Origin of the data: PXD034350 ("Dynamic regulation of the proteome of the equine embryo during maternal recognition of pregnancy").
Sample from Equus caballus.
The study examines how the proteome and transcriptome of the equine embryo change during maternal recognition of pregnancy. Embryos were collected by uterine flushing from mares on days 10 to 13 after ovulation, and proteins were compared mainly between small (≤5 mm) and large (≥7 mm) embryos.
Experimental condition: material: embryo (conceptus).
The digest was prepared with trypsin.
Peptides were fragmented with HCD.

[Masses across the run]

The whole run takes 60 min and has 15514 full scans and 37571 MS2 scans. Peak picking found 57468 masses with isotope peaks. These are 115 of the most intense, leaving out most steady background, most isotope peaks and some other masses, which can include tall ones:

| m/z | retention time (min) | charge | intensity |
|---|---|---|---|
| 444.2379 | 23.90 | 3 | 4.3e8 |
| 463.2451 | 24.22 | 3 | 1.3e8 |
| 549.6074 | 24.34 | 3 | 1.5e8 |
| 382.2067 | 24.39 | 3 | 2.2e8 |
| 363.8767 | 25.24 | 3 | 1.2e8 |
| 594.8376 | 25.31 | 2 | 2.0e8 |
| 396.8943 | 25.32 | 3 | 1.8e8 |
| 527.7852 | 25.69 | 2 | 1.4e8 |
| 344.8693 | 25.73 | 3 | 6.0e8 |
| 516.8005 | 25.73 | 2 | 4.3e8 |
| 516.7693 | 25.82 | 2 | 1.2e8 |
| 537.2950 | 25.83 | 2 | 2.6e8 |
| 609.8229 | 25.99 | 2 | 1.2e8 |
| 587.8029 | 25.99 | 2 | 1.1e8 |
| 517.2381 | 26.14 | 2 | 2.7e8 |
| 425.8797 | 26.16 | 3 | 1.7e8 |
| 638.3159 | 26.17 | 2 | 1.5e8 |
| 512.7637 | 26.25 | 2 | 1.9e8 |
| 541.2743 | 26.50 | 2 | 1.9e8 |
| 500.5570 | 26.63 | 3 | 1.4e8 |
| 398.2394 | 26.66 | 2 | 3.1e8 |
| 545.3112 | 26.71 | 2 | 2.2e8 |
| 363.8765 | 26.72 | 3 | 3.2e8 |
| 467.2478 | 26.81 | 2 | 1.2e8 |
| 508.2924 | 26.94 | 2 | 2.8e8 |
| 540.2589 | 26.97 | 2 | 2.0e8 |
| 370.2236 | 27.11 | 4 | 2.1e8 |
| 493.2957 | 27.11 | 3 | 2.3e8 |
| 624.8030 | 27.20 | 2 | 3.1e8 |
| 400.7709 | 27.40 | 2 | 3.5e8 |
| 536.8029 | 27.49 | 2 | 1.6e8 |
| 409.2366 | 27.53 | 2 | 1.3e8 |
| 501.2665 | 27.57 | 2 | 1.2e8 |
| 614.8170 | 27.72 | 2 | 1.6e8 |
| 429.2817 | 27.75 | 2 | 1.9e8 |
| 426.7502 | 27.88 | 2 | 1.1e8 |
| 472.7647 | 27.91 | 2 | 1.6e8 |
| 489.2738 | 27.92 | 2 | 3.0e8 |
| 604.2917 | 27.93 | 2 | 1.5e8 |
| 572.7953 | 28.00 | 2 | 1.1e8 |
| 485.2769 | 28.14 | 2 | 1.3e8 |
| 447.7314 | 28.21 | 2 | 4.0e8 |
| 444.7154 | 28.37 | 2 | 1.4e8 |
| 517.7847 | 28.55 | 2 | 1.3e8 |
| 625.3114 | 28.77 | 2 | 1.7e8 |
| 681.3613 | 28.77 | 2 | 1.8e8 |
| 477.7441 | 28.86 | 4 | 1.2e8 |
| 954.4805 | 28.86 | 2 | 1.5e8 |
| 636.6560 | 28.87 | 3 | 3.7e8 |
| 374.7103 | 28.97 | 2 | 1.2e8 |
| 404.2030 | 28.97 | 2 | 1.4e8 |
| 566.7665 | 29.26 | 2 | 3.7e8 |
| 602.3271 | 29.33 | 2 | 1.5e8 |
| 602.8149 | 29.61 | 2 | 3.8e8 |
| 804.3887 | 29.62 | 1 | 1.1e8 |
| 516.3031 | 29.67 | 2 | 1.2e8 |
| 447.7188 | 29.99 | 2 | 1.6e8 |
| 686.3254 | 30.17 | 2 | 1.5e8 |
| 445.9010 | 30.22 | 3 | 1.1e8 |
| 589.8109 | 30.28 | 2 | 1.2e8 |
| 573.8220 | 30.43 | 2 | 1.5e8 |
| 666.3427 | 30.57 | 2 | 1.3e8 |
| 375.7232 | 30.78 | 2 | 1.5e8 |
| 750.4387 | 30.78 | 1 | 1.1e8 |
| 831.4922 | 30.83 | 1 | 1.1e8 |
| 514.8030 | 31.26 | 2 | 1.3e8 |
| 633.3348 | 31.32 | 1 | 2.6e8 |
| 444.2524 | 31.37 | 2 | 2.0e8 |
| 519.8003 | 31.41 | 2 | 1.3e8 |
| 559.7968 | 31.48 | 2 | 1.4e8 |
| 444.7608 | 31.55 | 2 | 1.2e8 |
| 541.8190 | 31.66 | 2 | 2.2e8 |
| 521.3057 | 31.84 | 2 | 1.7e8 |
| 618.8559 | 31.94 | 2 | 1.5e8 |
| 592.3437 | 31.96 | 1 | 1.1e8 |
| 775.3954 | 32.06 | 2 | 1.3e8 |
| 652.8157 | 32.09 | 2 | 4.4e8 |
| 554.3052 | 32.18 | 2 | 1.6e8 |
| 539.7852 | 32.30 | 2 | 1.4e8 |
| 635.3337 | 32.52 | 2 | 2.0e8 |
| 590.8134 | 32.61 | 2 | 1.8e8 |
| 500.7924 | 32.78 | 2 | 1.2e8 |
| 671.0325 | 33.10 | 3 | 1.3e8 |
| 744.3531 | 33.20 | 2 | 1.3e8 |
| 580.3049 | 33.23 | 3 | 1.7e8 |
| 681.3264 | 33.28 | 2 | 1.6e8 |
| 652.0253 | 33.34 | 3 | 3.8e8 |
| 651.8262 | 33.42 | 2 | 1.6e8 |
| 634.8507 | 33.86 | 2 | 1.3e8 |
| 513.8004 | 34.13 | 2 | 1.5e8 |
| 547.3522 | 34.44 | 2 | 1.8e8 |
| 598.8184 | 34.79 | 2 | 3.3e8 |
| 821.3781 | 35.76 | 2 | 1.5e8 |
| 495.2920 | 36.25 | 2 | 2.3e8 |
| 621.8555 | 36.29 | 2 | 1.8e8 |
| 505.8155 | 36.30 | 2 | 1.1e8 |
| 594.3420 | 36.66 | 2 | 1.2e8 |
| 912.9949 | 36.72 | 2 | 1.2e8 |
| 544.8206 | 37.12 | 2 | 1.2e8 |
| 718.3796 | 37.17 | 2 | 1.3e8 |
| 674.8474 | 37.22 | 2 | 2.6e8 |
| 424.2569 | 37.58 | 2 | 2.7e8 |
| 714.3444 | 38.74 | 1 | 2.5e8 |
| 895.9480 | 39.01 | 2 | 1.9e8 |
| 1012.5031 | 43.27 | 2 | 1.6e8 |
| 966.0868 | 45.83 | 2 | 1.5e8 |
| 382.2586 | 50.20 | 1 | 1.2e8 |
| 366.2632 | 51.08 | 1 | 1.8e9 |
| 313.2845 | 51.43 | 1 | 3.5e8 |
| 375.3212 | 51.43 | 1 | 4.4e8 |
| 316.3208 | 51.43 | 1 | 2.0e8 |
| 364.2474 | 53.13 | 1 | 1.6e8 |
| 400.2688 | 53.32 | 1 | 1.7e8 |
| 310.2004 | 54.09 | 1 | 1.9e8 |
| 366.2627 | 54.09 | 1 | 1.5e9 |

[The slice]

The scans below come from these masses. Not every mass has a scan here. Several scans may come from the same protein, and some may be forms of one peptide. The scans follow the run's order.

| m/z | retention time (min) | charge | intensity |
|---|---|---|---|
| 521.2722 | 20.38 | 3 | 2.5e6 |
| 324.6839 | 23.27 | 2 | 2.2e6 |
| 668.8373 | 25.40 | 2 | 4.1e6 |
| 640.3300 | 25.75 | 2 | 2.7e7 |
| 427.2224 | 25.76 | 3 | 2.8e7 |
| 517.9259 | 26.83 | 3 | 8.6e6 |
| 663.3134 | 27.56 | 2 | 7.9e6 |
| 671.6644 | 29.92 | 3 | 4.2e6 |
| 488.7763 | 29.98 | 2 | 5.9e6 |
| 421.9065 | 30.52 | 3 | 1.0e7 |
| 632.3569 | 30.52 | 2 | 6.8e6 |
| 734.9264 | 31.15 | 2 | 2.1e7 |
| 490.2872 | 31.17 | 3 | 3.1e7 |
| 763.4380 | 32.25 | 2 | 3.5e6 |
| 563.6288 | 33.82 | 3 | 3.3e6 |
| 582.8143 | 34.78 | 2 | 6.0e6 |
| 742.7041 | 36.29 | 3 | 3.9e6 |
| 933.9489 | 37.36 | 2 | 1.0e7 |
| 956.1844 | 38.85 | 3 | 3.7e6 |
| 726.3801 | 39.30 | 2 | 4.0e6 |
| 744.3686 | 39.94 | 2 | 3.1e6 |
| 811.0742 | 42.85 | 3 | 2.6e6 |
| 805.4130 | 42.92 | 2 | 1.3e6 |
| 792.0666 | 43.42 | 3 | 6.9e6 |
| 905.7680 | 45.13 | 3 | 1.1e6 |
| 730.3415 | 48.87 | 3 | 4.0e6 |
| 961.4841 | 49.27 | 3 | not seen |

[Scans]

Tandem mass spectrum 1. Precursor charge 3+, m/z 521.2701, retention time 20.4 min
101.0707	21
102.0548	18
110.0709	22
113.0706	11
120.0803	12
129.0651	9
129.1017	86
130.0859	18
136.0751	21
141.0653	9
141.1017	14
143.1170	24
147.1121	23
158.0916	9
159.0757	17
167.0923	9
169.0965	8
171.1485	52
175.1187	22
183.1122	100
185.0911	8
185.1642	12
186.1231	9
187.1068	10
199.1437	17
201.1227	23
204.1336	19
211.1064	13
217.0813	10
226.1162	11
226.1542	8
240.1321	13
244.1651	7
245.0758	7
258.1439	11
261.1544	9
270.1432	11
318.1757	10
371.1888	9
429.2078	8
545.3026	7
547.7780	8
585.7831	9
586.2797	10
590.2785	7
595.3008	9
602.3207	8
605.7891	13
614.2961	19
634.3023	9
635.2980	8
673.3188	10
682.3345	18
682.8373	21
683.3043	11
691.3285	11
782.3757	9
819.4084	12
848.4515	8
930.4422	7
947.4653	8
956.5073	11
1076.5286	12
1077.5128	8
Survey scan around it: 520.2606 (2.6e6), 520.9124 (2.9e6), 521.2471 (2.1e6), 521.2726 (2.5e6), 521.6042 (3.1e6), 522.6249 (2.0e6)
Identified fragments: 147.1121 = y1 +K, 590.2785 = y5, 691.3285 = y6 +T, 819.4084 = y7 +K, 947.4653 = y8 +Q, 1076.5286 = y9 +E, 595.3008 = y10++ +I, 682.3345 = y12++ +SS, 199.1437 = b2 +VV, 129.1017 = y1-H2O, 130.0859 = y1-NH3, 258.1439 = y2-H2O, 673.3188 = y6-H2O, 930.4422 = y8-NH3, 171.1485 = a2, 371.1888 = internal IEQ, 101.0707 = imm(Q), 102.0548 = imm(E), 682.8373 = y12++ M+1
Proposed peptide: VVSSIEQKTE[+57.0215]GAEK
Probability: 0.65
Lower-ranked matches: VVSSIEQKTEGAE[+57.0215]K, 0.05
Too few site-determining ions to place the modification firmly.
From: Tyrosine 3-monooxygenase/tryptophan 5-monooxygenase activation protein zeta (YWHAZ, A0A9L0SRR1), if the peptide is right

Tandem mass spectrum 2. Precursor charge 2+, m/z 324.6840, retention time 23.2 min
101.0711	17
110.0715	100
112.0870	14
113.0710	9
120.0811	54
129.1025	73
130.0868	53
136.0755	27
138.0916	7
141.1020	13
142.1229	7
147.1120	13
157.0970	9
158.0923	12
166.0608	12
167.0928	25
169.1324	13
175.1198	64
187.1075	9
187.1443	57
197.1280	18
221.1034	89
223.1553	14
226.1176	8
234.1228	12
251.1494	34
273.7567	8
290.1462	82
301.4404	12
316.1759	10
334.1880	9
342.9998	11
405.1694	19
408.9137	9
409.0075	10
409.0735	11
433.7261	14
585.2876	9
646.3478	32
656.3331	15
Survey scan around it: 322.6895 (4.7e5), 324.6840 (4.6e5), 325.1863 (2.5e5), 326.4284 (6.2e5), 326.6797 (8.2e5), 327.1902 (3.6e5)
Identified fragments: nothing assigned
Proposed peptide: unknown

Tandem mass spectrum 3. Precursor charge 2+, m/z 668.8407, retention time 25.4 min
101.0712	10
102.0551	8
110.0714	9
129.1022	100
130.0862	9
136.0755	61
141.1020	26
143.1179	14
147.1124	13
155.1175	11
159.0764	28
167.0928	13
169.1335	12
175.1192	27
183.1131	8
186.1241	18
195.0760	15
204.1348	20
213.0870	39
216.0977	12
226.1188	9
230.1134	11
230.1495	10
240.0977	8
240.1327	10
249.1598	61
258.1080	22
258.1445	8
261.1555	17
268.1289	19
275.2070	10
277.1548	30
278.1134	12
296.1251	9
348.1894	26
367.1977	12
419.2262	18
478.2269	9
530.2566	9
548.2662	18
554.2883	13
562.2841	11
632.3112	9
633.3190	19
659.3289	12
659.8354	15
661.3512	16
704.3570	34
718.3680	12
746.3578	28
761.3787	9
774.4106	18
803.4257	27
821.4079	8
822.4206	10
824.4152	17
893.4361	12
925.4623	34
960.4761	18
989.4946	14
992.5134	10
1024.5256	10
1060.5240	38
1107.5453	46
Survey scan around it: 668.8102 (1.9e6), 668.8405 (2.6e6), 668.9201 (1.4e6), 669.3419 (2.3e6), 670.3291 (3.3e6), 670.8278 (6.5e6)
Identified fragments: 147.1124 = y1 +K, 275.2070 = y2 +K, 562.2841 = y5 +GDD, 803.4257 = y8 +VAA, 989.4946 = y9 +E[+57.0215], 1060.5240 = y10 +A, 277.1548 = b2 +YL, 348.1894 = b3 +A, 633.3190 = b5 +E[+57.0215]V, 704.3570 = b6 +A, 129.1022 = y1-H2O, 130.0862 = y1-NH3, 249.1598 = a2, 659.8354 = precursor-H2O++, 136.0755 = imm(Y)
Proposed peptide: YLAE[+57.0215]VAAGDDKK
Probability: 0.75
From: Tyrosine 3-monooxygenase/tryptophan 5-monooxygenase activation protein zeta (YWHAZ, A0A9L0SRR1), if the peptide is right

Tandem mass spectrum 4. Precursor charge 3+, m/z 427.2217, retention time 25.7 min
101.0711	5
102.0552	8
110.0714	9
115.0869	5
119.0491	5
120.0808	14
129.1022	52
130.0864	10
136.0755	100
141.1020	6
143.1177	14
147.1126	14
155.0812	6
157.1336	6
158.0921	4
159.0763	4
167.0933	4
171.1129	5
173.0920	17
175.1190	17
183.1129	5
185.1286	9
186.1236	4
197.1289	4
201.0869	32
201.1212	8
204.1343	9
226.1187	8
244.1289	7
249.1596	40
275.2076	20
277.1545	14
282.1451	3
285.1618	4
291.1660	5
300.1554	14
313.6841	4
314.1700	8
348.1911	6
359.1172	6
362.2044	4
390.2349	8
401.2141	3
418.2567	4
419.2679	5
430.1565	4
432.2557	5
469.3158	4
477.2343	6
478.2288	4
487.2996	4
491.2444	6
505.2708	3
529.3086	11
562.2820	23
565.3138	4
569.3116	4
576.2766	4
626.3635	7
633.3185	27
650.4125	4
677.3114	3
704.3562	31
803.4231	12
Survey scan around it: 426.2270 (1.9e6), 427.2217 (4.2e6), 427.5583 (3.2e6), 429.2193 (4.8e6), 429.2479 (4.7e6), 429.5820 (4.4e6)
Identified fragments: 147.1126 = y1 +K, 275.2076 = y2 +K, 390.2349 = y3 +D, 562.2820 = y5 +GD, 633.3185 = y6 +A, 704.3562 = y7 +A, 803.4231 = y8 +V, 277.1545 = b2 +YL, 348.1911 = b3 +A, 477.2343 = b4 +E, 129.1022 = y1-H2O, 130.0864 = y1-NH3, 244.1289 = y4-H2O++, 249.1596 = a2, 143.1177 = internal VA-CO, 157.1336 = internal LA-CO, 171.1129 = internal VA, 173.0920 = internal AE-CO, 185.1286 = internal LA, 201.0869 = internal AE, 282.1451 = internal AEV-H2O, 300.1554 = internal AEV, 314.1700 = internal LAE, 359.1172 = internal AGDD, 102.0552 = imm(E), 136.0755 = imm(Y)
Proposed peptide: YLAEVAAGDDKK
Probability: 0.99
From: Tyrosine 3-monooxygenase/tryptophan 5-monooxygenase activation protein zeta (YWHAZ, A0A9L0SRR1)

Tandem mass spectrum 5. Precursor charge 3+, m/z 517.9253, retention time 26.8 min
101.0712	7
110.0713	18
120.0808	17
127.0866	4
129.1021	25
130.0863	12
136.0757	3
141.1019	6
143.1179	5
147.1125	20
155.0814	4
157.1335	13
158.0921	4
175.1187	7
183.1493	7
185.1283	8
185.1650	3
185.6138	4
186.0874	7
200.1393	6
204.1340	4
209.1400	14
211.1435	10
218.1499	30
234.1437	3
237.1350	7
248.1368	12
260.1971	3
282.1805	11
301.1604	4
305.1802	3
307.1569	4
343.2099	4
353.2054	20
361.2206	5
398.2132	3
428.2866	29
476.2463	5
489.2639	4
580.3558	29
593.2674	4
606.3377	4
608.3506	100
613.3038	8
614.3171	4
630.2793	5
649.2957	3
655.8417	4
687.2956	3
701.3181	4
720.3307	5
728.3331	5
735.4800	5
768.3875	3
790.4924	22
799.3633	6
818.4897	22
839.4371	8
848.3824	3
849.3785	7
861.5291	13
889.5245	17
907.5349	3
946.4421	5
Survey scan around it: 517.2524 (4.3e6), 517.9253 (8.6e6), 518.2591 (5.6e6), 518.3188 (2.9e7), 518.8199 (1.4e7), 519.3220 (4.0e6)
Identified fragments: 175.1187 = y1 +R, 361.2206 = y3 +VS, 476.2463 = y4 +D, 613.3038 = y5 +H, 307.1569 = y5++, 728.3331 = y6 +D, 799.3633 = y7 +A, 946.4421 = y8 +F, 237.1350 = b2 +HV, 606.3377 = b5 +LQQ, 158.0921 = y1-NH3, 343.2099 = y3-H2O, 593.2674 = y10-NH3++, 209.1400 = a2, 101.0712 = imm(Q), 110.0713 = imm(H), 120.0808 = imm(F)
Proposed peptide: HVLQQFADHDVSR
Probability: 0.99
From: Peroxisomal multifunctional enzyme type 2 (HSD17B4, A0A3Q2LE65)

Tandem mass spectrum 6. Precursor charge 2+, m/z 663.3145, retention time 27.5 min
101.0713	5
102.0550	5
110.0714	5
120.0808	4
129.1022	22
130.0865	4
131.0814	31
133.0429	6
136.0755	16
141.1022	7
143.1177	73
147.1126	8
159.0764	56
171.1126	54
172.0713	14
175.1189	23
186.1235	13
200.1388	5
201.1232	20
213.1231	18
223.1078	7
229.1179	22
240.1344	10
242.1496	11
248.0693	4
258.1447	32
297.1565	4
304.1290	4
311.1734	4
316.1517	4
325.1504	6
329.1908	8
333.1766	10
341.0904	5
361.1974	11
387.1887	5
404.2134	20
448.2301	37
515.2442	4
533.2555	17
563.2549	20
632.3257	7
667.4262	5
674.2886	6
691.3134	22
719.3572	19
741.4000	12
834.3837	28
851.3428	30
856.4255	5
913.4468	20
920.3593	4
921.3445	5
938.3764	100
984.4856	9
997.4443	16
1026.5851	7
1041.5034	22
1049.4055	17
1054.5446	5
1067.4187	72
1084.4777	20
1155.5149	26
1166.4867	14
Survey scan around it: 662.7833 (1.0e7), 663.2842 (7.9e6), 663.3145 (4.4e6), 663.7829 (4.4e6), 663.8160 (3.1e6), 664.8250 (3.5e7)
Identified fragments: 147.1126 = y1 +K, 333.1766 = y3 +GE, 404.2134 = y4 +A, 533.2555 = y5 +E, 632.3257 = y6 +V, 719.3572 = y7 +S, 834.3837 = y8 +D, 997.4443 = y9 +Y, 1084.4777 = y10 +S, 1155.5149 = y11 +A, 171.1126 = b2 +AV, 242.1496 = b3 +A, 129.1022 = y1-H2O, 130.0865 = y1-NH3, 258.1447 = y2-H2O, 316.1517 = y3-NH3, 387.1887 = y4-NH3, 515.2442 = y5-H2O, 311.1734 = b4-H2O, 143.1177 = a2, 102.0550 = imm(E), 136.0755 = imm(Y)
Proposed peptide: AVASYDSVEAGEK
Probability: 0.99
From: Peroxisomal multifunctional enzyme type 2 (HSD17B4, A0A3Q2LE65)
Looks chimeric with: SAVESC[+57.0215]QDSWR [z=2] - 159.0764 = b2, 175.1189 = y1, 361.1974 = y2, 448.2301 = y3, 563.2549 = y4, 691.3134 = y5, 851.3428 = y6, 938.3764 = y7, 1067.4187 = y8, 1166.4867 = y9

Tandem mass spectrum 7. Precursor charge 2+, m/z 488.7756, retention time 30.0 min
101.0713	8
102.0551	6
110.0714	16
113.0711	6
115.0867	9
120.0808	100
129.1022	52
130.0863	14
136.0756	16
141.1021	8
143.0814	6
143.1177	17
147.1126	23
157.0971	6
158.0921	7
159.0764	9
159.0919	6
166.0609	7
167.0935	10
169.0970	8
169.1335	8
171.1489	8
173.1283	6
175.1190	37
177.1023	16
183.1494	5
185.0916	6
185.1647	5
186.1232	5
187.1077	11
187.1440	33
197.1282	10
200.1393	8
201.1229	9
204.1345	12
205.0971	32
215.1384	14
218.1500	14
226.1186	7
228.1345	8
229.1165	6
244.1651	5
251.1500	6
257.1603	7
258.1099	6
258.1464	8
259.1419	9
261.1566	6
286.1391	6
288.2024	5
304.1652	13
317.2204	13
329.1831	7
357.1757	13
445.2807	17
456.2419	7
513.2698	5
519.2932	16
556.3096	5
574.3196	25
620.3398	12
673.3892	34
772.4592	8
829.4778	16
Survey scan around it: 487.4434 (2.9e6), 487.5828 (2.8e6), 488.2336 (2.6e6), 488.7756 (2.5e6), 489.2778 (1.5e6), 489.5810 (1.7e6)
Identified fragments: 147.1126 = y1 +K, 218.1500 = y2 +A, 317.2204 = y3 +V, 445.2807 = y5 +GA, 574.3196 = y6 +E, 673.3892 = y7 +V, 772.4592 = y8 +V, 829.4778 = y9 +G, 205.0971 = b2 +FG, 304.1652 = b3 +V, 129.1022 = y1-H2O, 130.0863 = y1-NH3, 200.1393 = y2-H2O, 201.1229 = y2-NH3, 556.3096 = y6-H2O, 177.1023 = a2, 157.0971 = internal GV, 228.1345 = internal GAV, 229.1165 = internal VE, 258.1099 = internal EGA, 286.1391 = internal VEG, 357.1757 = internal VEGA, 102.0551 = imm(E), 120.0808 = imm(F)
Proposed peptide: FGVVEGAVAK
Probability: 0.99
From: Prostaglandin E synthase 2 (PTGES2, F6YH64)

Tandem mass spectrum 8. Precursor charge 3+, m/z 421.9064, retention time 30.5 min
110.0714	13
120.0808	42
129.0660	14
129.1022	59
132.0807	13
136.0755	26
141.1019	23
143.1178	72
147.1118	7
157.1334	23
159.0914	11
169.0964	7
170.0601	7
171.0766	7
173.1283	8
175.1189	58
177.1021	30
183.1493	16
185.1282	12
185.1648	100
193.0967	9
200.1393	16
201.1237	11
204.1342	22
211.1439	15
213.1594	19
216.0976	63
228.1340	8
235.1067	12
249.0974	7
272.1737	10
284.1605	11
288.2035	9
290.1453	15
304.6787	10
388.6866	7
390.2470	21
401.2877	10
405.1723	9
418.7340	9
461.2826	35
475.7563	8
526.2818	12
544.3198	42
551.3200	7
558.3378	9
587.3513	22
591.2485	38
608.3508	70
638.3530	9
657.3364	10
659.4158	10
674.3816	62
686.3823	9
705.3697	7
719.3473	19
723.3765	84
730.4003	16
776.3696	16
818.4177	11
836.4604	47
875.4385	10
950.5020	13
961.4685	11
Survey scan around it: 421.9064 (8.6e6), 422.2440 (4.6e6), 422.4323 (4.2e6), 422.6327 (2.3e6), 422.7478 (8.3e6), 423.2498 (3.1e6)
Identified fragments: 175.1189 = y1 +R, 390.2470 = y3 +SK, 461.2826 = y4 +A, 608.3508 = y5 +F, 304.6787 = y5++, 723.3765 = y6 +D, 836.4604 = y7 +L, 418.7340 = y7++, 950.5020 = y8 +N, 475.7563 = y8++, 526.2818 = y9++ +T, 213.1594 = b2 +LV, 705.3697 = y6-H2O, 638.3530 = b6-H2O, 185.1648 = a2, 120.0808 = imm(F)
Proposed peptide: LVTNLDFASKR
Probability: 0.99
From: Beta-hexosaminidase (HEXA, A0A5F5PPC4)

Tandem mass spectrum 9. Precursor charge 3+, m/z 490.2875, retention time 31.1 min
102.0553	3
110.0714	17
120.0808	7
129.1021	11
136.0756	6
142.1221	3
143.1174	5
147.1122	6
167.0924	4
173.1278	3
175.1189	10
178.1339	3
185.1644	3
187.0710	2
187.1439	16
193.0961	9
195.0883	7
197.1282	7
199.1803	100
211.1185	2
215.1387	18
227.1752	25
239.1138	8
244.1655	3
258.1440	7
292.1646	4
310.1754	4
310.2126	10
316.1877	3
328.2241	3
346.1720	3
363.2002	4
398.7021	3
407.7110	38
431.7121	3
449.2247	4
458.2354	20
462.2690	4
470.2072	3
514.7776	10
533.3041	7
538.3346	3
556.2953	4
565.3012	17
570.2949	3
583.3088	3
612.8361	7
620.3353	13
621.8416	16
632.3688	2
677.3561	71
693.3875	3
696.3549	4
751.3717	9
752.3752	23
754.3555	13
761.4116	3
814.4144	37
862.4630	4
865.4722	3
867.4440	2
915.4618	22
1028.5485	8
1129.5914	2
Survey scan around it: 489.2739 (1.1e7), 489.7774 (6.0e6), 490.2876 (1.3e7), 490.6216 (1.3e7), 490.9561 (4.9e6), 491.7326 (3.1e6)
Identified fragments: 175.1189 = y1 +R, 363.2002 = y3 +ST, 462.2690 = y4 +V, 533.3041 = y5 +A, 620.3353 = y6 +S, 677.3561 = y7 +G, 814.4144 = y8 +H, 407.7110 = y8++, 915.4618 = y9 +T, 458.2354 = y9++, 1028.5485 = y10 +L, 514.7776 = y10++, 1129.5914 = y11 +T, 565.3012 = y11++, 621.8416 = y12++ +L, 227.1752 = b2 +LI, 346.1720 = y3-NH3, 398.7021 = y8-H2O++, 556.2953 = y11-H2O++, 612.8361 = y12-H2O++, 199.1803 = a2, 167.0924 = internal HG-CO, 187.1439 = internal LT-CO, 195.0883 = internal HG, 197.1282 = internal LT-H2O, 211.1185 = internal TH-CO, 215.1387 = internal LT, 239.1138 = internal TH, 258.1440 = internal SAV, 310.2126 = internal ILT-H2O, 316.1877 = internal TLT, 328.2241 = internal ILT, 110.0714 = imm(H)
Proposed peptide: LILTLTHGSAVSTR
Probability: 0.99
From: Heart-type fatty acid-binding protein (FABP3, Q9XSI5)

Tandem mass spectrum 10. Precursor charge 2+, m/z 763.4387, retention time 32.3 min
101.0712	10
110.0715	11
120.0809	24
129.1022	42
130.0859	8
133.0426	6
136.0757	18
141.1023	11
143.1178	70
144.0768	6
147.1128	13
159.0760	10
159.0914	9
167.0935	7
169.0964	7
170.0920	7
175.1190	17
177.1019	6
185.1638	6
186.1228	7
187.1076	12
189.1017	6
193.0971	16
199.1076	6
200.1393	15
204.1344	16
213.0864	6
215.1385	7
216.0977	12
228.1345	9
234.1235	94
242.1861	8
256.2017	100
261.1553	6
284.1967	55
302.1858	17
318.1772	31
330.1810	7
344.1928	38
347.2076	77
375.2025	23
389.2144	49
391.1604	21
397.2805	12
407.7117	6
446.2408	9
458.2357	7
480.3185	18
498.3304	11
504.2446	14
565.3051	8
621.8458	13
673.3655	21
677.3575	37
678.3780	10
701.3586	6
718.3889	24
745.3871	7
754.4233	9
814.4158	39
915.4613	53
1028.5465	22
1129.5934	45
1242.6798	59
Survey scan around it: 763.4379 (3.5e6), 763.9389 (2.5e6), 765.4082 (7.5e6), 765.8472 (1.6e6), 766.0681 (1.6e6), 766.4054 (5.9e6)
Identified fragments: 175.1190 = y1 +R, 677.3575 = y7, 814.4158 = y8 +H, 407.7117 = y8++, 915.4613 = y9 +T, 458.2357 = y9++, 1028.5465 = y10 +L, 1129.5934 = y11 +T, 565.3051 = y11++, 1242.6798 = y12 +L, 621.8458 = y12++, 284.1967 = b2 +[+57.0215]-LI, 397.2805 = b3 +L, 498.3304 = b4 +T, 330.1810 = y7-H2O++, 480.3185 = b4-H2O, 143.1178 = a1, 256.2017 = a2, 159.0760 = internal SA, 169.0964 = internal VS-H2O, 187.1076 = internal VS, 215.1385 = internal LT, 216.0977 = internal GSA, 110.0715 = imm(H)
Proposed peptide: [+57.0215]-LILTLTHGSAVSTR
Probability: 0.45
From: Heart-type fatty acid-binding protein (FABP3, Q9XSI5), if the peptide is right

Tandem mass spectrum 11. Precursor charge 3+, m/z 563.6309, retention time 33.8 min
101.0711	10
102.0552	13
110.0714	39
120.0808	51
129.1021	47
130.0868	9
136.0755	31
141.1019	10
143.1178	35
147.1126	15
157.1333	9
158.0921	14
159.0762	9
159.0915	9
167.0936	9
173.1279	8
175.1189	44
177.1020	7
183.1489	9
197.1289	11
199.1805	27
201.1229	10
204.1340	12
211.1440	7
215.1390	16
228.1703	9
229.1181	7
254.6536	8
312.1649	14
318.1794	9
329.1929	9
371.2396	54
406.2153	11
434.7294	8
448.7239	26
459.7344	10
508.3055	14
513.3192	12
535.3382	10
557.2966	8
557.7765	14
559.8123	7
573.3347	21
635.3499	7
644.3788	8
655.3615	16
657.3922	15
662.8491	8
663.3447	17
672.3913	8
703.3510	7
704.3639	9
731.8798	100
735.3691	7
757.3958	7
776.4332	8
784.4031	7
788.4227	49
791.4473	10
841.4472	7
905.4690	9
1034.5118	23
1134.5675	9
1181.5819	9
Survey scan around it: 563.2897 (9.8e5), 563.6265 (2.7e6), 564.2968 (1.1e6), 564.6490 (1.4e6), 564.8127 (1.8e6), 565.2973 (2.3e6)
Identified fragments: 175.1189 = y1 +R, 371.2396 = y3 +PV, 508.3055 = y4 +H, 254.6536 = y4++, 655.3615 = y5 +F, 784.4031 = y6 +E, 663.3447 = b5, 776.4332 = b6 +L, 905.4690 = b7 +E, 1034.5118 = b8 +E, 1181.5819 = b9 +F, 158.0921 = y1-NH3, 448.7239 = y7-NH3++, 704.3639 = y11-NH3++, 635.3499 = a5, 102.0552 = imm(E), 110.0714 = imm(H), 120.0808 = imm(F), 136.0755 = imm(Y)
Proposed peptide: TYREILEEFHPVR
Probability: 0.99
From: NADH:ubiquinone oxidoreductase subunit C2 (NDUFC2, A0A5F5PYN9)

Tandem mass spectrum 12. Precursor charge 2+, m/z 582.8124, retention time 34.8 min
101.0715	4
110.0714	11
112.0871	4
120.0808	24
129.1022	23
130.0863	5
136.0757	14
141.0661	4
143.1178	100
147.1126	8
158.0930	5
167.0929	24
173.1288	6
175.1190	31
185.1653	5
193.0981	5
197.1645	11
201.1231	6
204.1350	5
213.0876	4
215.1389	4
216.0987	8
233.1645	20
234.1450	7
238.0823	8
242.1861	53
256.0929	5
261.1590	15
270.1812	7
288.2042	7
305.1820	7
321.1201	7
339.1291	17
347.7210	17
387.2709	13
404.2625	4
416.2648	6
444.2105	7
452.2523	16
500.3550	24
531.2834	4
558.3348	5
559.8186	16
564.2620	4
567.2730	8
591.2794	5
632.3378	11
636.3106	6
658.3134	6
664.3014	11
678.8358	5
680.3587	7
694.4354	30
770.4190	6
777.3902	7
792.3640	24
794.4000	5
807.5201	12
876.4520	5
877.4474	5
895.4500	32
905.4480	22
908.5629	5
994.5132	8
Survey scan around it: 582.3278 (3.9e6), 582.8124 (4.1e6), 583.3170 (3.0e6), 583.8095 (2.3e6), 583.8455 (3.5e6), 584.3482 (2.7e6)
Identified fragments: 147.1126 = y1 +K, 234.1450 = y2 +S, 305.1820 = y3 +A, 452.2523 = y4 +F, 567.2730 = y5 +D, 680.3587 = y6 +L, 794.4000 = y7 +N, 895.4500 = y8 +T, 994.5132 = y9 +V, 270.1812 = b2 +[+57.0215]-LV, 129.1022 = y1-H2O, 130.0863 = y1-NH3, 877.4474 = y8-H2O, 143.1178 = a1, 242.1861 = a2, 444.2105 = internal TNLD, 120.0808 = imm(F)
Proposed peptide: [+57.0215]-LVTNLDFASK
Probability: 0.85
From: Beta-hexosaminidase (HEXA, A0A5F5PPC4)

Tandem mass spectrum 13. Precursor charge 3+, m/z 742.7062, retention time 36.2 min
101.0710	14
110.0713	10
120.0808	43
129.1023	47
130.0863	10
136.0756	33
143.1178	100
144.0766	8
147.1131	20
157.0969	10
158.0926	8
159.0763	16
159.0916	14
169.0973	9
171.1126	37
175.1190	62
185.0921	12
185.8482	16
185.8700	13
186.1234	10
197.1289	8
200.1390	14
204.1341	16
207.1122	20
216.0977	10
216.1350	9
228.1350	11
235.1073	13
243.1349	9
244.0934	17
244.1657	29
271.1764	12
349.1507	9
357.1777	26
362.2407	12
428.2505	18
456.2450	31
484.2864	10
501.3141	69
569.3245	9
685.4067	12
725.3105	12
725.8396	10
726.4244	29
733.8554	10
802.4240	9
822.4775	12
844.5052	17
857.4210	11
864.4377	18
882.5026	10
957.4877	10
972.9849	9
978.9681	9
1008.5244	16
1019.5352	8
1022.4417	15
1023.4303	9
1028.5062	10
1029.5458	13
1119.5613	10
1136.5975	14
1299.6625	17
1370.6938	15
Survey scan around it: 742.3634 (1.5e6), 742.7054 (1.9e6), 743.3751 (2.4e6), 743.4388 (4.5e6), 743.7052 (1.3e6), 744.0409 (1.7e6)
Identified fragments: 147.1131 = y1 +K, 362.2407 = y3 +SK, 822.4775 = y7, 1008.5244 = y8 +E[+57.0215], 1136.5975 = y9 +Q, 1299.6625 = y10 +Y, 1370.6938 = y11 +A, 857.4210 = y14++ +SQQ, 978.9681 = y16++ +DQ, 1028.5062 = y17++ +V, 171.1126 = b2 +GI, 129.1023 = y1-H2O, 130.0863 = y1-NH3, 1119.5613 = y9-NH3, 143.1178 = a2, 456.2450 = internal IVDQ, 101.0710 = imm(Q), 120.0808 = imm(F), 136.0756 = imm(Y)
Proposed peptide: GIVDQSQQAYQE[+57.0215]AFEISKK
Probability: 0.85
From: Tyrosine 3-monooxygenase/tryptophan 5-monooxygenase activation protein zeta (YWHAZ, A0A9L0SRR1)

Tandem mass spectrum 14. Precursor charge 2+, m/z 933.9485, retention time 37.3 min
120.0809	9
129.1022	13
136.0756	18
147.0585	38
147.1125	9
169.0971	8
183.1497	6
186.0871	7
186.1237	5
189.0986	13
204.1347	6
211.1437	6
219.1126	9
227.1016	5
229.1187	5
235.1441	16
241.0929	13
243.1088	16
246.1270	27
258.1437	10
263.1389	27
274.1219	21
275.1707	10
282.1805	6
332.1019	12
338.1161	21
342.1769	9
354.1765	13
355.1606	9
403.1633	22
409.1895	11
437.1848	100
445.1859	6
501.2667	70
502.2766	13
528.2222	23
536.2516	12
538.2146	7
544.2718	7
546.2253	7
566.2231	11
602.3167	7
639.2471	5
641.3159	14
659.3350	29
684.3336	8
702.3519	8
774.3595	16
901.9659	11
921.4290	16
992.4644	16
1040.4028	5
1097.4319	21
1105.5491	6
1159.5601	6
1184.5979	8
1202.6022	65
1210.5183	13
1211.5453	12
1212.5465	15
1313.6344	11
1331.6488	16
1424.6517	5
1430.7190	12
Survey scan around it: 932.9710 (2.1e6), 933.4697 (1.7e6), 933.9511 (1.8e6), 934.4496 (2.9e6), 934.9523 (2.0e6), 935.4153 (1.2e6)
Identified fragments: 147.1125 = y1 +K, 275.1707 = y2 +Q, 501.2667 = y4 +PE, 602.3167 = y5 +T, 659.3350 = y6 +G, 774.3595 = y7 +D, 921.4290 = y8 +F, 992.4644 = y9 +A, 1105.5491 = y10 +L, 1202.6022 = y11 +P, 1331.6488 = y12 +E, 1430.7190 = y13 +V, 437.1848 = b3 +[+43.0058]-VYM, 536.2516 = b4 +V, 129.1022 = y1-H2O, 258.1437 = y2-NH3, 544.2718 = y10-H2O++, 1184.5979 = y11-H2O, 1313.6344 = y12-H2O, 409.1895 = a3, 183.1497 = internal PL-CO, 211.1437 = internal PL, 219.1126 = internal AF, 227.1016 = internal EP, 229.1187 = internal VE, 282.1805 = internal PLA, 355.1606 = internal PEQ, 120.0809 = imm(F), 136.0756 = imm(Y)
Proposed peptide: [+43.0058]-VYMVEPLAFDGTPEQK
Probability: 0.55
From: Beta-hexosaminidase (HEXA, A0A5F5PPC4), if the peptide is right

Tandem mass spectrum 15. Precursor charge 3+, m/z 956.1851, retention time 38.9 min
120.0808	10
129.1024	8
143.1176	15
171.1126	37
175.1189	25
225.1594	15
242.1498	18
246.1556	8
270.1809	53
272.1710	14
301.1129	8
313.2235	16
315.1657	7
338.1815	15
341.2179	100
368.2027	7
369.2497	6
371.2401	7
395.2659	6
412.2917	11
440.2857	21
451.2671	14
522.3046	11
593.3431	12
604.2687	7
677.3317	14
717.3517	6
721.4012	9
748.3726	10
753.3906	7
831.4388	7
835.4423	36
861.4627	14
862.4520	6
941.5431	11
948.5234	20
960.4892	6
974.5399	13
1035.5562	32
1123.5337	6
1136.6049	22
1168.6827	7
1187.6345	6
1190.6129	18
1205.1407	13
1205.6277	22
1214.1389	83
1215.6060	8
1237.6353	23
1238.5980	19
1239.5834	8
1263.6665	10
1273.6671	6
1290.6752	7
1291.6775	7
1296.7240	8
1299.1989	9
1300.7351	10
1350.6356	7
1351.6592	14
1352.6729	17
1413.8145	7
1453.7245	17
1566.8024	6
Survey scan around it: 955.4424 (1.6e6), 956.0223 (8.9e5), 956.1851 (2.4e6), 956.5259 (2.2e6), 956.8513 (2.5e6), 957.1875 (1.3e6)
Identified fragments: 175.1189 = y1 +R, 338.1815 = y2 +Y, 451.2671 = y3 +L, 522.3046 = y4 +A, 593.3431 = y5 +A, 721.4012 = y6 +Q, 835.4423 = y7 +N, 948.5234 = y8 +L, 1035.5562 = y9 +S, 1136.6049 = y10 +T, 1352.6729 = y12 +DT, 1453.7245 = y13 +T, 1566.8024 = y14 +L, 1214.1389 = y22++, 1263.6665 = y23++ +V, 1299.1989 = y24++ +A, 171.1126 = b2 +VA, 270.1809 = b3 +V, 341.2179 = b4 +A, 440.2857 = b5 +V, 1300.7351 = b13, 1413.8145 = b14 +L, 831.4388 = y15-H2O++, 1205.6277 = y22-NH3++, 1290.6752 = y24-NH3++, 143.1176 = a2, 313.2235 = a4, 412.2917 = a5, 242.1498 = internal AVA, 315.1657 = internal SLN, 368.2027 = internal PNR, 677.3317 = internal PNRPPD
Proposed peptide: VAVAVPNRPPDAILTDTTSLNQAALYR
Probability: 0.99
From: Peroxisomal multifunctional enzyme type 2 (HSD17B4, A0A3Q2LE65)

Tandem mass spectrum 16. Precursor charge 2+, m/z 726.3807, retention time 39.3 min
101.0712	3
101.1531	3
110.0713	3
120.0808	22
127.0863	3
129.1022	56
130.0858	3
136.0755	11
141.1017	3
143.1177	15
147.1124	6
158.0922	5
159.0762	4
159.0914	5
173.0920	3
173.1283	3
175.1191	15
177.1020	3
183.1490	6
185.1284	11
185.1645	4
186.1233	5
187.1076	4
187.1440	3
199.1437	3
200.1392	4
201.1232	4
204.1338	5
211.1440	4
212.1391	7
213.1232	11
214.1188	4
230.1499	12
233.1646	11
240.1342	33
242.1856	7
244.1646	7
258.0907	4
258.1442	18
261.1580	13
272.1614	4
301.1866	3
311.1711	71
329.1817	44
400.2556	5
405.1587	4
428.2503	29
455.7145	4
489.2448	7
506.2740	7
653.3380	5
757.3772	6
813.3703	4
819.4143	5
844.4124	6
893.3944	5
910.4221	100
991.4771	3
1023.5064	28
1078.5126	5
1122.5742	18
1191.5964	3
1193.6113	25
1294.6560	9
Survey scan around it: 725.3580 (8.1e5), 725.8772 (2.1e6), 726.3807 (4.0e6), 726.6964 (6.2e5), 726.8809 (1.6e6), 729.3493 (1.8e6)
Identified fragments: 147.1124 = y1 +K, 757.3772 = y7, 844.4124 = y8 +S, 991.4771 = y9 +F, 1078.5126 = y10 +S, 261.1580 = b2 +LF, 1191.5964 = b11, 129.1022 = y1-H2O, 130.0858 = y1-NH3, 233.1646 = a2, 101.0712 = imm(Q), 120.0808 = imm(F)
Proposed peptide: LFLSFSGPDVQNK
Probability: 0.90
From: Sorting nexin-8 (SNX8, A0A3Q2HL85)

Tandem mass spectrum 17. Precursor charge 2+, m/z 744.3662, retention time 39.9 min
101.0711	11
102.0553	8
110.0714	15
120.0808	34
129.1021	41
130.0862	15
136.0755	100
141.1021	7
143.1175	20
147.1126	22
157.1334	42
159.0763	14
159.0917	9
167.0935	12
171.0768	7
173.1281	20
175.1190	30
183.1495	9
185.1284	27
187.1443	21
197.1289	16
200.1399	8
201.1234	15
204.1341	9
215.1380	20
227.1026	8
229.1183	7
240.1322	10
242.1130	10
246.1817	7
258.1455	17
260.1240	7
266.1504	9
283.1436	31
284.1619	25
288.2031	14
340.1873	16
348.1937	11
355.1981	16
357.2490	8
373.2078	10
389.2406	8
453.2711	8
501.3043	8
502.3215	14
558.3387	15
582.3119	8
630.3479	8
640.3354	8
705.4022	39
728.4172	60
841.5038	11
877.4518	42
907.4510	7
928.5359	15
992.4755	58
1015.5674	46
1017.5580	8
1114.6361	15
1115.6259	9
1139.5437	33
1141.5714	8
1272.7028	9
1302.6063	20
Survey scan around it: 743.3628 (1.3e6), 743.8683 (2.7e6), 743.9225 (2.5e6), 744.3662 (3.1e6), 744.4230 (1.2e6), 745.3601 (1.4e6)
Identified fragments: 175.1190 = y1 +R, 558.3387 = y5, 705.4022 = y6 +F, 877.4518 = y8 +GD, 992.4755 = y9 +D, 1139.5437 = y10 +F, 1302.6063 = y11 +Y, 185.1284 = b2 +AI, 348.1937 = b3 +Y, 157.1334 = a2, 101.0711 = imm(Q), 120.0808 = imm(F), 136.0755 = imm(Y)
Proposed peptide: AIYFDGDFGQVVR isolated at M+1
Probability: 0.99
From: Tr-type G domain-containing protein (A0A9L0SIA2)

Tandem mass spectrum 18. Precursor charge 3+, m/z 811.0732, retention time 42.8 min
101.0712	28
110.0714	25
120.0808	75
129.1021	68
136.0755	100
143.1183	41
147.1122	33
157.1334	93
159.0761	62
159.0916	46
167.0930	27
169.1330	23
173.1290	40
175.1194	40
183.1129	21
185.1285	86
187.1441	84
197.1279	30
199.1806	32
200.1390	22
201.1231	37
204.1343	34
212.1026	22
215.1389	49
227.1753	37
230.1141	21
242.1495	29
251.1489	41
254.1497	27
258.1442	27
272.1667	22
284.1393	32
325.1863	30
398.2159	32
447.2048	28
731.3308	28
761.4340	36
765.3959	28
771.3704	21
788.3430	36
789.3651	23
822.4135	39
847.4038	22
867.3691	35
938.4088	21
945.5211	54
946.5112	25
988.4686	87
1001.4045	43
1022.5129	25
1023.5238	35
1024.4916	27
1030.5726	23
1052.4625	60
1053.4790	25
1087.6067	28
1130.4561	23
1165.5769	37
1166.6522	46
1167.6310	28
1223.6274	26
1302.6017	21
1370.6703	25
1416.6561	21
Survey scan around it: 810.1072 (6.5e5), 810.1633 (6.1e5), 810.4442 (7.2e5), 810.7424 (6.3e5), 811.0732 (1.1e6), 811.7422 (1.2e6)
Identified fragments: 147.1122 = y1 +K, 731.3308 = y5, 788.3430 = y6 +G, 1052.4625 = y8 +TY, 1302.6017 = y10 +HI, 1416.6561 = y11 +N, 988.4686 = y15++, 185.1285 = b2 +AL, 129.1021 = y1-H2O, 258.1442 = y2-H2O, 157.1334 = a2, 110.0714 = imm(H), 136.0755 = imm(Y), 159.0916 = imm(W)
Proposed peptide: ALLSAPWYLNHITYGPD[+57.0215]WEK
Probability: 0.35
From: Beta-hexosaminidase (HEXA, A0A5F5PPC4), if the peptide is right

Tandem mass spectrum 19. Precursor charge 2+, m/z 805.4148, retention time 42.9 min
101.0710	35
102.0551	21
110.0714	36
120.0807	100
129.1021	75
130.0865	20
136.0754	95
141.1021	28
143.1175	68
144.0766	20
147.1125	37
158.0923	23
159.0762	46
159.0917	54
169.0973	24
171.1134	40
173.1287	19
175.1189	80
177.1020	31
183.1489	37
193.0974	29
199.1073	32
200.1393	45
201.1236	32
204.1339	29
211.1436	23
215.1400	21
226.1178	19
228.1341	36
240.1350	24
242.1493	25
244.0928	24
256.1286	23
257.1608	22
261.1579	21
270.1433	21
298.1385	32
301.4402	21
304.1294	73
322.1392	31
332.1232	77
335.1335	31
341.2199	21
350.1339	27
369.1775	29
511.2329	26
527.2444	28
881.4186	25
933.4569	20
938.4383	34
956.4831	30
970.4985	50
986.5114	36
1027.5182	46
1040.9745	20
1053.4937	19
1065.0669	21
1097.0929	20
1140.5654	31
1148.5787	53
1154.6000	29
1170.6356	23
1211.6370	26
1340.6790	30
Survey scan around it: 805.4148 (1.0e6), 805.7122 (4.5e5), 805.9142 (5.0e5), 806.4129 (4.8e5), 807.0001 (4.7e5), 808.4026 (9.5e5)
Identified fragments: nothing assigned
Proposed peptide: no peptide assigned

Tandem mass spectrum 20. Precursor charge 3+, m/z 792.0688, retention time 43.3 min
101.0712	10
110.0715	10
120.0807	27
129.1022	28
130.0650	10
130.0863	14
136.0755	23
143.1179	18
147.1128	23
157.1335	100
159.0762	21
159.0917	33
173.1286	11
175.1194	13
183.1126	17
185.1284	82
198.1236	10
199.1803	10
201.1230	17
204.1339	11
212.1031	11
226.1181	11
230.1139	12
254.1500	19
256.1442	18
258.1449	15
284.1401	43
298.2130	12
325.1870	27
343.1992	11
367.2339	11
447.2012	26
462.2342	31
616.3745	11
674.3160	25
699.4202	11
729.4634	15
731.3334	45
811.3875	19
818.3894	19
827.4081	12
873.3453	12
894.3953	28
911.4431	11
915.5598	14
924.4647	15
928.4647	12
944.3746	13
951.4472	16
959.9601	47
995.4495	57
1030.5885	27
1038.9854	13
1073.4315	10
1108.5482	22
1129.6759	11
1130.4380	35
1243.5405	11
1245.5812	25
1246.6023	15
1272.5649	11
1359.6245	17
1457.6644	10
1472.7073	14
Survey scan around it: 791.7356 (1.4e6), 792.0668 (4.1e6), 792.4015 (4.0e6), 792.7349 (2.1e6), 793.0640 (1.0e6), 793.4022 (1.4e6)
Identified fragments: 147.1128 = y1 +K, 462.2342 = y3 +WE, 674.3160 = y5 +PD, 731.3334 = y6 +G, 894.3953 = y7 +Y, 995.4495 = y8 +T, 1108.5482 = y9 +I, 1245.5812 = y10 +H, 1359.6245 = y11 +N, 1472.7073 = y12 +L, 818.3894 = y13++ +Y, 911.4431 = y14++ +W, 959.9601 = y15++ +P, 1038.9854 = y17++ +SA, 185.1284 = b2 +AL, 298.2130 = b3 +L, 129.1022 = y1-H2O, 130.0863 = y1-NH3, 258.1449 = y2-H2O, 951.4472 = y15-NH3++, 367.2339 = b4-H2O, 157.1335 = a2, 159.0762 = internal SA, 173.1286 = internal LS-CO, 183.1126 = internal LS-H2O, 201.1230 = internal LS, 256.1442 = internal PW-CO, 284.1401 = internal PW, 447.2012 = internal PWY, 811.3875 = internal PWYLNH, 110.0715 = imm(H), 136.0755 = imm(Y), 159.0917 = imm(W)
Proposed peptide: ALLSAPWYLNHITYGPDWEK
Probability: 0.99
From: Beta-hexosaminidase (HEXA, A0A5F5PPC4)

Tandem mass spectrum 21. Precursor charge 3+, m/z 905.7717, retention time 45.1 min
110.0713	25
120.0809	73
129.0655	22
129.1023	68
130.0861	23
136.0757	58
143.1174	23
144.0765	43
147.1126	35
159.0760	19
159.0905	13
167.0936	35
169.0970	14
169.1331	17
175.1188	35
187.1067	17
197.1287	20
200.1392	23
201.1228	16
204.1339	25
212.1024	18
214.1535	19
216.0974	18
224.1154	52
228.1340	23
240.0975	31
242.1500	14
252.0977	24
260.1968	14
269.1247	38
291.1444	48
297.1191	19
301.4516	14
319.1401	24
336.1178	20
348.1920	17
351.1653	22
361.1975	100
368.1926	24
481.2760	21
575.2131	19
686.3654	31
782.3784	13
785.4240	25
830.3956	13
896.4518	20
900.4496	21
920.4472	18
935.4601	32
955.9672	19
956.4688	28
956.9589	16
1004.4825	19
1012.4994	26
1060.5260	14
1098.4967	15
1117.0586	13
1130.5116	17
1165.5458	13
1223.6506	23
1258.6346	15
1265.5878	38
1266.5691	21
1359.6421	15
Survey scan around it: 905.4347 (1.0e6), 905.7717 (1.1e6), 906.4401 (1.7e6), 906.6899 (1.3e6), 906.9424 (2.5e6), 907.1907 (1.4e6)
Identified fragments: 175.1188 = y1 +R, 1265.5878 = y10, 782.3784 = y13++ +ANI, 920.4472 = y15++ +YL, 955.9672 = y16++ +A, 1012.4994 = y17++ +I, 1004.4825 = b18++, 830.3956 = y14-NH3++, 240.0975 = b2-H2O, 297.1191 = b3-H2O, 575.2131 = b5-H2O, 336.1178 = internal GYD, 348.1920 = internal IAY, 120.0809 = imm(F), 136.0757 = imm(Y), 956.4688 = y16++ M+1
Proposed peptide: EQGYDVIAYLANIGQKEDFE[+57.0215]EAR
Probability: 0.10
Lower-ranked matches: EQGYDVIAYLANIGQKEDFEE[+57.0215]AR, 0.10; EQGYDVIAYLANIGQKED[+57.0215]FEEAR, 0.10; EQGYDVIAYLANIGQKE[+57.0215]DFEEAR, 0.05
Too few site-determining ions to place the modification firmly.
From: Argininosuccinate synthase (ASS1, A0A3Q2HRU5), if the peptide is right

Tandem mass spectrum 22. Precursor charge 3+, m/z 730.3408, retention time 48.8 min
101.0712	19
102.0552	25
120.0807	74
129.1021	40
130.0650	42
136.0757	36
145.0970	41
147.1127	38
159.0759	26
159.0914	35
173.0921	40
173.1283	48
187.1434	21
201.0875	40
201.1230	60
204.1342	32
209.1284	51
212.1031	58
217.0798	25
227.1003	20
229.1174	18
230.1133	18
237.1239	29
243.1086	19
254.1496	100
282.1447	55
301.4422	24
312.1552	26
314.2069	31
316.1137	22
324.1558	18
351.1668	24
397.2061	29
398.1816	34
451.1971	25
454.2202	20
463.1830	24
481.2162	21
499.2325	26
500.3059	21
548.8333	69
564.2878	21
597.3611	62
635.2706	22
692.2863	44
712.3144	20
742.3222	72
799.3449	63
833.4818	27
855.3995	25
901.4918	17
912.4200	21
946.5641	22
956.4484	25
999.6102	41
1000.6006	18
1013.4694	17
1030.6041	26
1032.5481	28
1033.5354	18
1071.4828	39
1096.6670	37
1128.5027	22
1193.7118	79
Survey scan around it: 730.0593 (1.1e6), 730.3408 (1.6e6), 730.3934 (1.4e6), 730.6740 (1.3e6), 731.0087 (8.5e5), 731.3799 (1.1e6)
Identified fragments: 147.1127 = y1 +K, 397.2061 = y3 +SY, 742.3222 = y6 +SEE, 855.3995 = y7 +L, 956.4484 = y8 +T, 1071.4828 = y9 +D, 159.0759 = b1 +[+57.0215]-T, 230.1133 = b2 +A, 692.2863 = b6, 129.1021 = y1-H2O, 212.1031 = b2-H2O, 316.1137 = internal DEA, 463.1830 = internal AFDE, 102.0552 = imm(E), 120.0807 = imm(F), 136.0757 = imm(Y)
Proposed peptide: [+57.0215]-TAFDEAIAELDTLSEESYK
Probability: 0.35
From: Tyrosine 3-monooxygenase/tryptophan 5-monooxygenase activation protein zeta (YWHAZ, A0A9L0SRR1), if the peptide is right

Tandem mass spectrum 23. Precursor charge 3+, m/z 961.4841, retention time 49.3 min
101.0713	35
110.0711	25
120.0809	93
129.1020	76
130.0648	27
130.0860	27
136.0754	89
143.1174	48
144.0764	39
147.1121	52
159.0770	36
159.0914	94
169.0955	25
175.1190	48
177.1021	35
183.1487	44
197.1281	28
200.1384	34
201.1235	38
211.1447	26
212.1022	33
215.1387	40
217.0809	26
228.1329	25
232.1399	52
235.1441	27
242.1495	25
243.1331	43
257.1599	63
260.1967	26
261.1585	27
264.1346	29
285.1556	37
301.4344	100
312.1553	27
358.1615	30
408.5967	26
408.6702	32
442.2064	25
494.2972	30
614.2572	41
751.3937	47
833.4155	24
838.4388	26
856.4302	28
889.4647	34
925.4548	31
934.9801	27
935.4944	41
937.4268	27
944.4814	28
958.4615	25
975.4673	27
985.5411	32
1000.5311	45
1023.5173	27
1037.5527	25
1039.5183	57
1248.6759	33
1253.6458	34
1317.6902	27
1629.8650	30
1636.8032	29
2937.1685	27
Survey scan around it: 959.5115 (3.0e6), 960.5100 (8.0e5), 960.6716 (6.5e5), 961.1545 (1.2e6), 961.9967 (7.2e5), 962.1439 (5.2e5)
Identified fragments: 147.1121 = y1 +K, 260.1967 = y2 +L, 494.2972 = y4 +SF, 838.4388 = y7 +SAW, 1039.5183 = y9 +NS, 1253.6458 = y11 +TL, 243.1331 = b2 +EL, 975.4673 = b10, 129.1020 = y1-H2O, 130.0860 = y1-NH3, 944.4814 = y17-NH3++, 312.1553 = b3-H2O, 215.1387 = a2, 242.1495 = internal ALG, 442.2064 = internal PSWA, 120.0809 = imm(F), 159.0914 = imm(W)
Proposed peptide: ELSALGSDTTPLPSWATLNSSAWSFLK isolated at M+3
Probability: 0.90
From: Sorting nexin-8 (SNX8, A0A3Q2HL85)

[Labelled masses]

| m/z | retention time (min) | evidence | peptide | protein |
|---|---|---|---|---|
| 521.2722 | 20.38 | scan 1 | VVSSIEQKTE[+57.0215]GAEK (uncertain) | YWHAZ, if the peptide is right |
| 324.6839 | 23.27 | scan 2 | unlabelled | - |
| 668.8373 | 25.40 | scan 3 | YLAE[+57.0215]VAAGDDKK (uncertain) | YWHAZ, if the peptide is right |
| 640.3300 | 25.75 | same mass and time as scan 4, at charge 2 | YLAEVAAGDDKK | YWHAZ |
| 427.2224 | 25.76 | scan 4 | YLAEVAAGDDKK | YWHAZ |
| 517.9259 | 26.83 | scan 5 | HVLQQFADHDVSR | HSD17B4 |
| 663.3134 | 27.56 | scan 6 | AVASYDSVEAGEK | HSD17B4 |
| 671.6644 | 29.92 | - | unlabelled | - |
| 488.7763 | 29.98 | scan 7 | FGVVEGAVAK | PTGES2 |
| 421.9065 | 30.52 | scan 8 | LVTNLDFASKR | HEXA |
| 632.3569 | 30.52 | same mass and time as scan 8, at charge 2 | LVTNLDFASKR | HEXA |
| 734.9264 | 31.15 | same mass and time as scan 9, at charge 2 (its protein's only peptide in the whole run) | LILTLTHGSAVSTR | FABP3 (rests on one peptide) |
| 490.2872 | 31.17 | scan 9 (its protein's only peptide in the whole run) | LILTLTHGSAVSTR | FABP3 (rests on one peptide) |
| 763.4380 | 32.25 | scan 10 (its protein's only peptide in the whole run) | [+57.0215]-LILTLTHGSAVSTR (only a guess) | FABP3, if the peptide is right (rests on one peptide) |
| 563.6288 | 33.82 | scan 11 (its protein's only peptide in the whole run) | TYREILEEFHPVR | NDUFC2 (rests on one peptide) |
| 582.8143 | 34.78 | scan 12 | [+57.0215]-LVTNLDFASK | HEXA |
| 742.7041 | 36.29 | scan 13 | GIVDQSQQAYQE[+57.0215]AFEISKK | YWHAZ |
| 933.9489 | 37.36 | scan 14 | [+43.0058]-VYMVEPLAFDGTPEQK (uncertain) | HEXA, if the peptide is right |
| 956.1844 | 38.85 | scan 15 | VAVAVPNRPPDAILTDTTSLNQAALYR | HSD17B4 |
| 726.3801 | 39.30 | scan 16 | LFLSFSGPDVQNK | SNX8 |
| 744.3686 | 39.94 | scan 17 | AIYFDGDFGQVVR isolated at M+1 | Tr-type G domain-containing protein (A0A9L0SIA2) |
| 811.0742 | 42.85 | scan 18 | ALLSAPWYLNHITYGPD[+57.0215]WEK (only a guess) | HEXA, if the peptide is right |
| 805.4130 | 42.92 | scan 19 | unlabelled | - |
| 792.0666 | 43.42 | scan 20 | ALLSAPWYLNHITYGPDWEK | HEXA |
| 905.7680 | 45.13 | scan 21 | EQGYDVIAYLANIGQKEDFE[+57.0215]EAR (only a guess) | ASS1, if the peptide is right |
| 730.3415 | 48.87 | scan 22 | [+57.0215]-TAFDEAIAELDTLSEESYK (only a guess) | YWHAZ, if the peptide is right |
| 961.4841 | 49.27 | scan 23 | ELSALGSDTTPLPSWATLNSSAWSFLK isolated at M+3 | SNX8 |

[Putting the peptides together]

- Scans 4 and 13: 2 peptides of Tyrosine 3-monooxygenase/tryptophan 5-monooxygenase activation protein zeta (YWHAZ, A0A9L0SRR1). These scans cover residues 139-169 of its 256 residues. Scans 1, 3 and 22 may belong here too.
- Scans 5, 6 and 15: 3 peptides of Peroxisomal multifunctional enzyme type 2 (HSD17B4, A0A3Q2LE65). These scans cover residues 184-196, 570-596 and 633-645 of its 826 residues.
- Scans 8, 12 and 20: 3 peptides of Beta-hexosaminidase (HEXA, A0A5F5PPC4). These scans cover residues 414-433 and 489-499 of its 529 residues. Scans 14 and 18 may belong here too.
- Scans 16 and 23: 2 peptides of Sorting nexin-8 (SNX8, A0A3Q2HL85). These scans cover residues 306-318 and 392-418 of its 597 residues.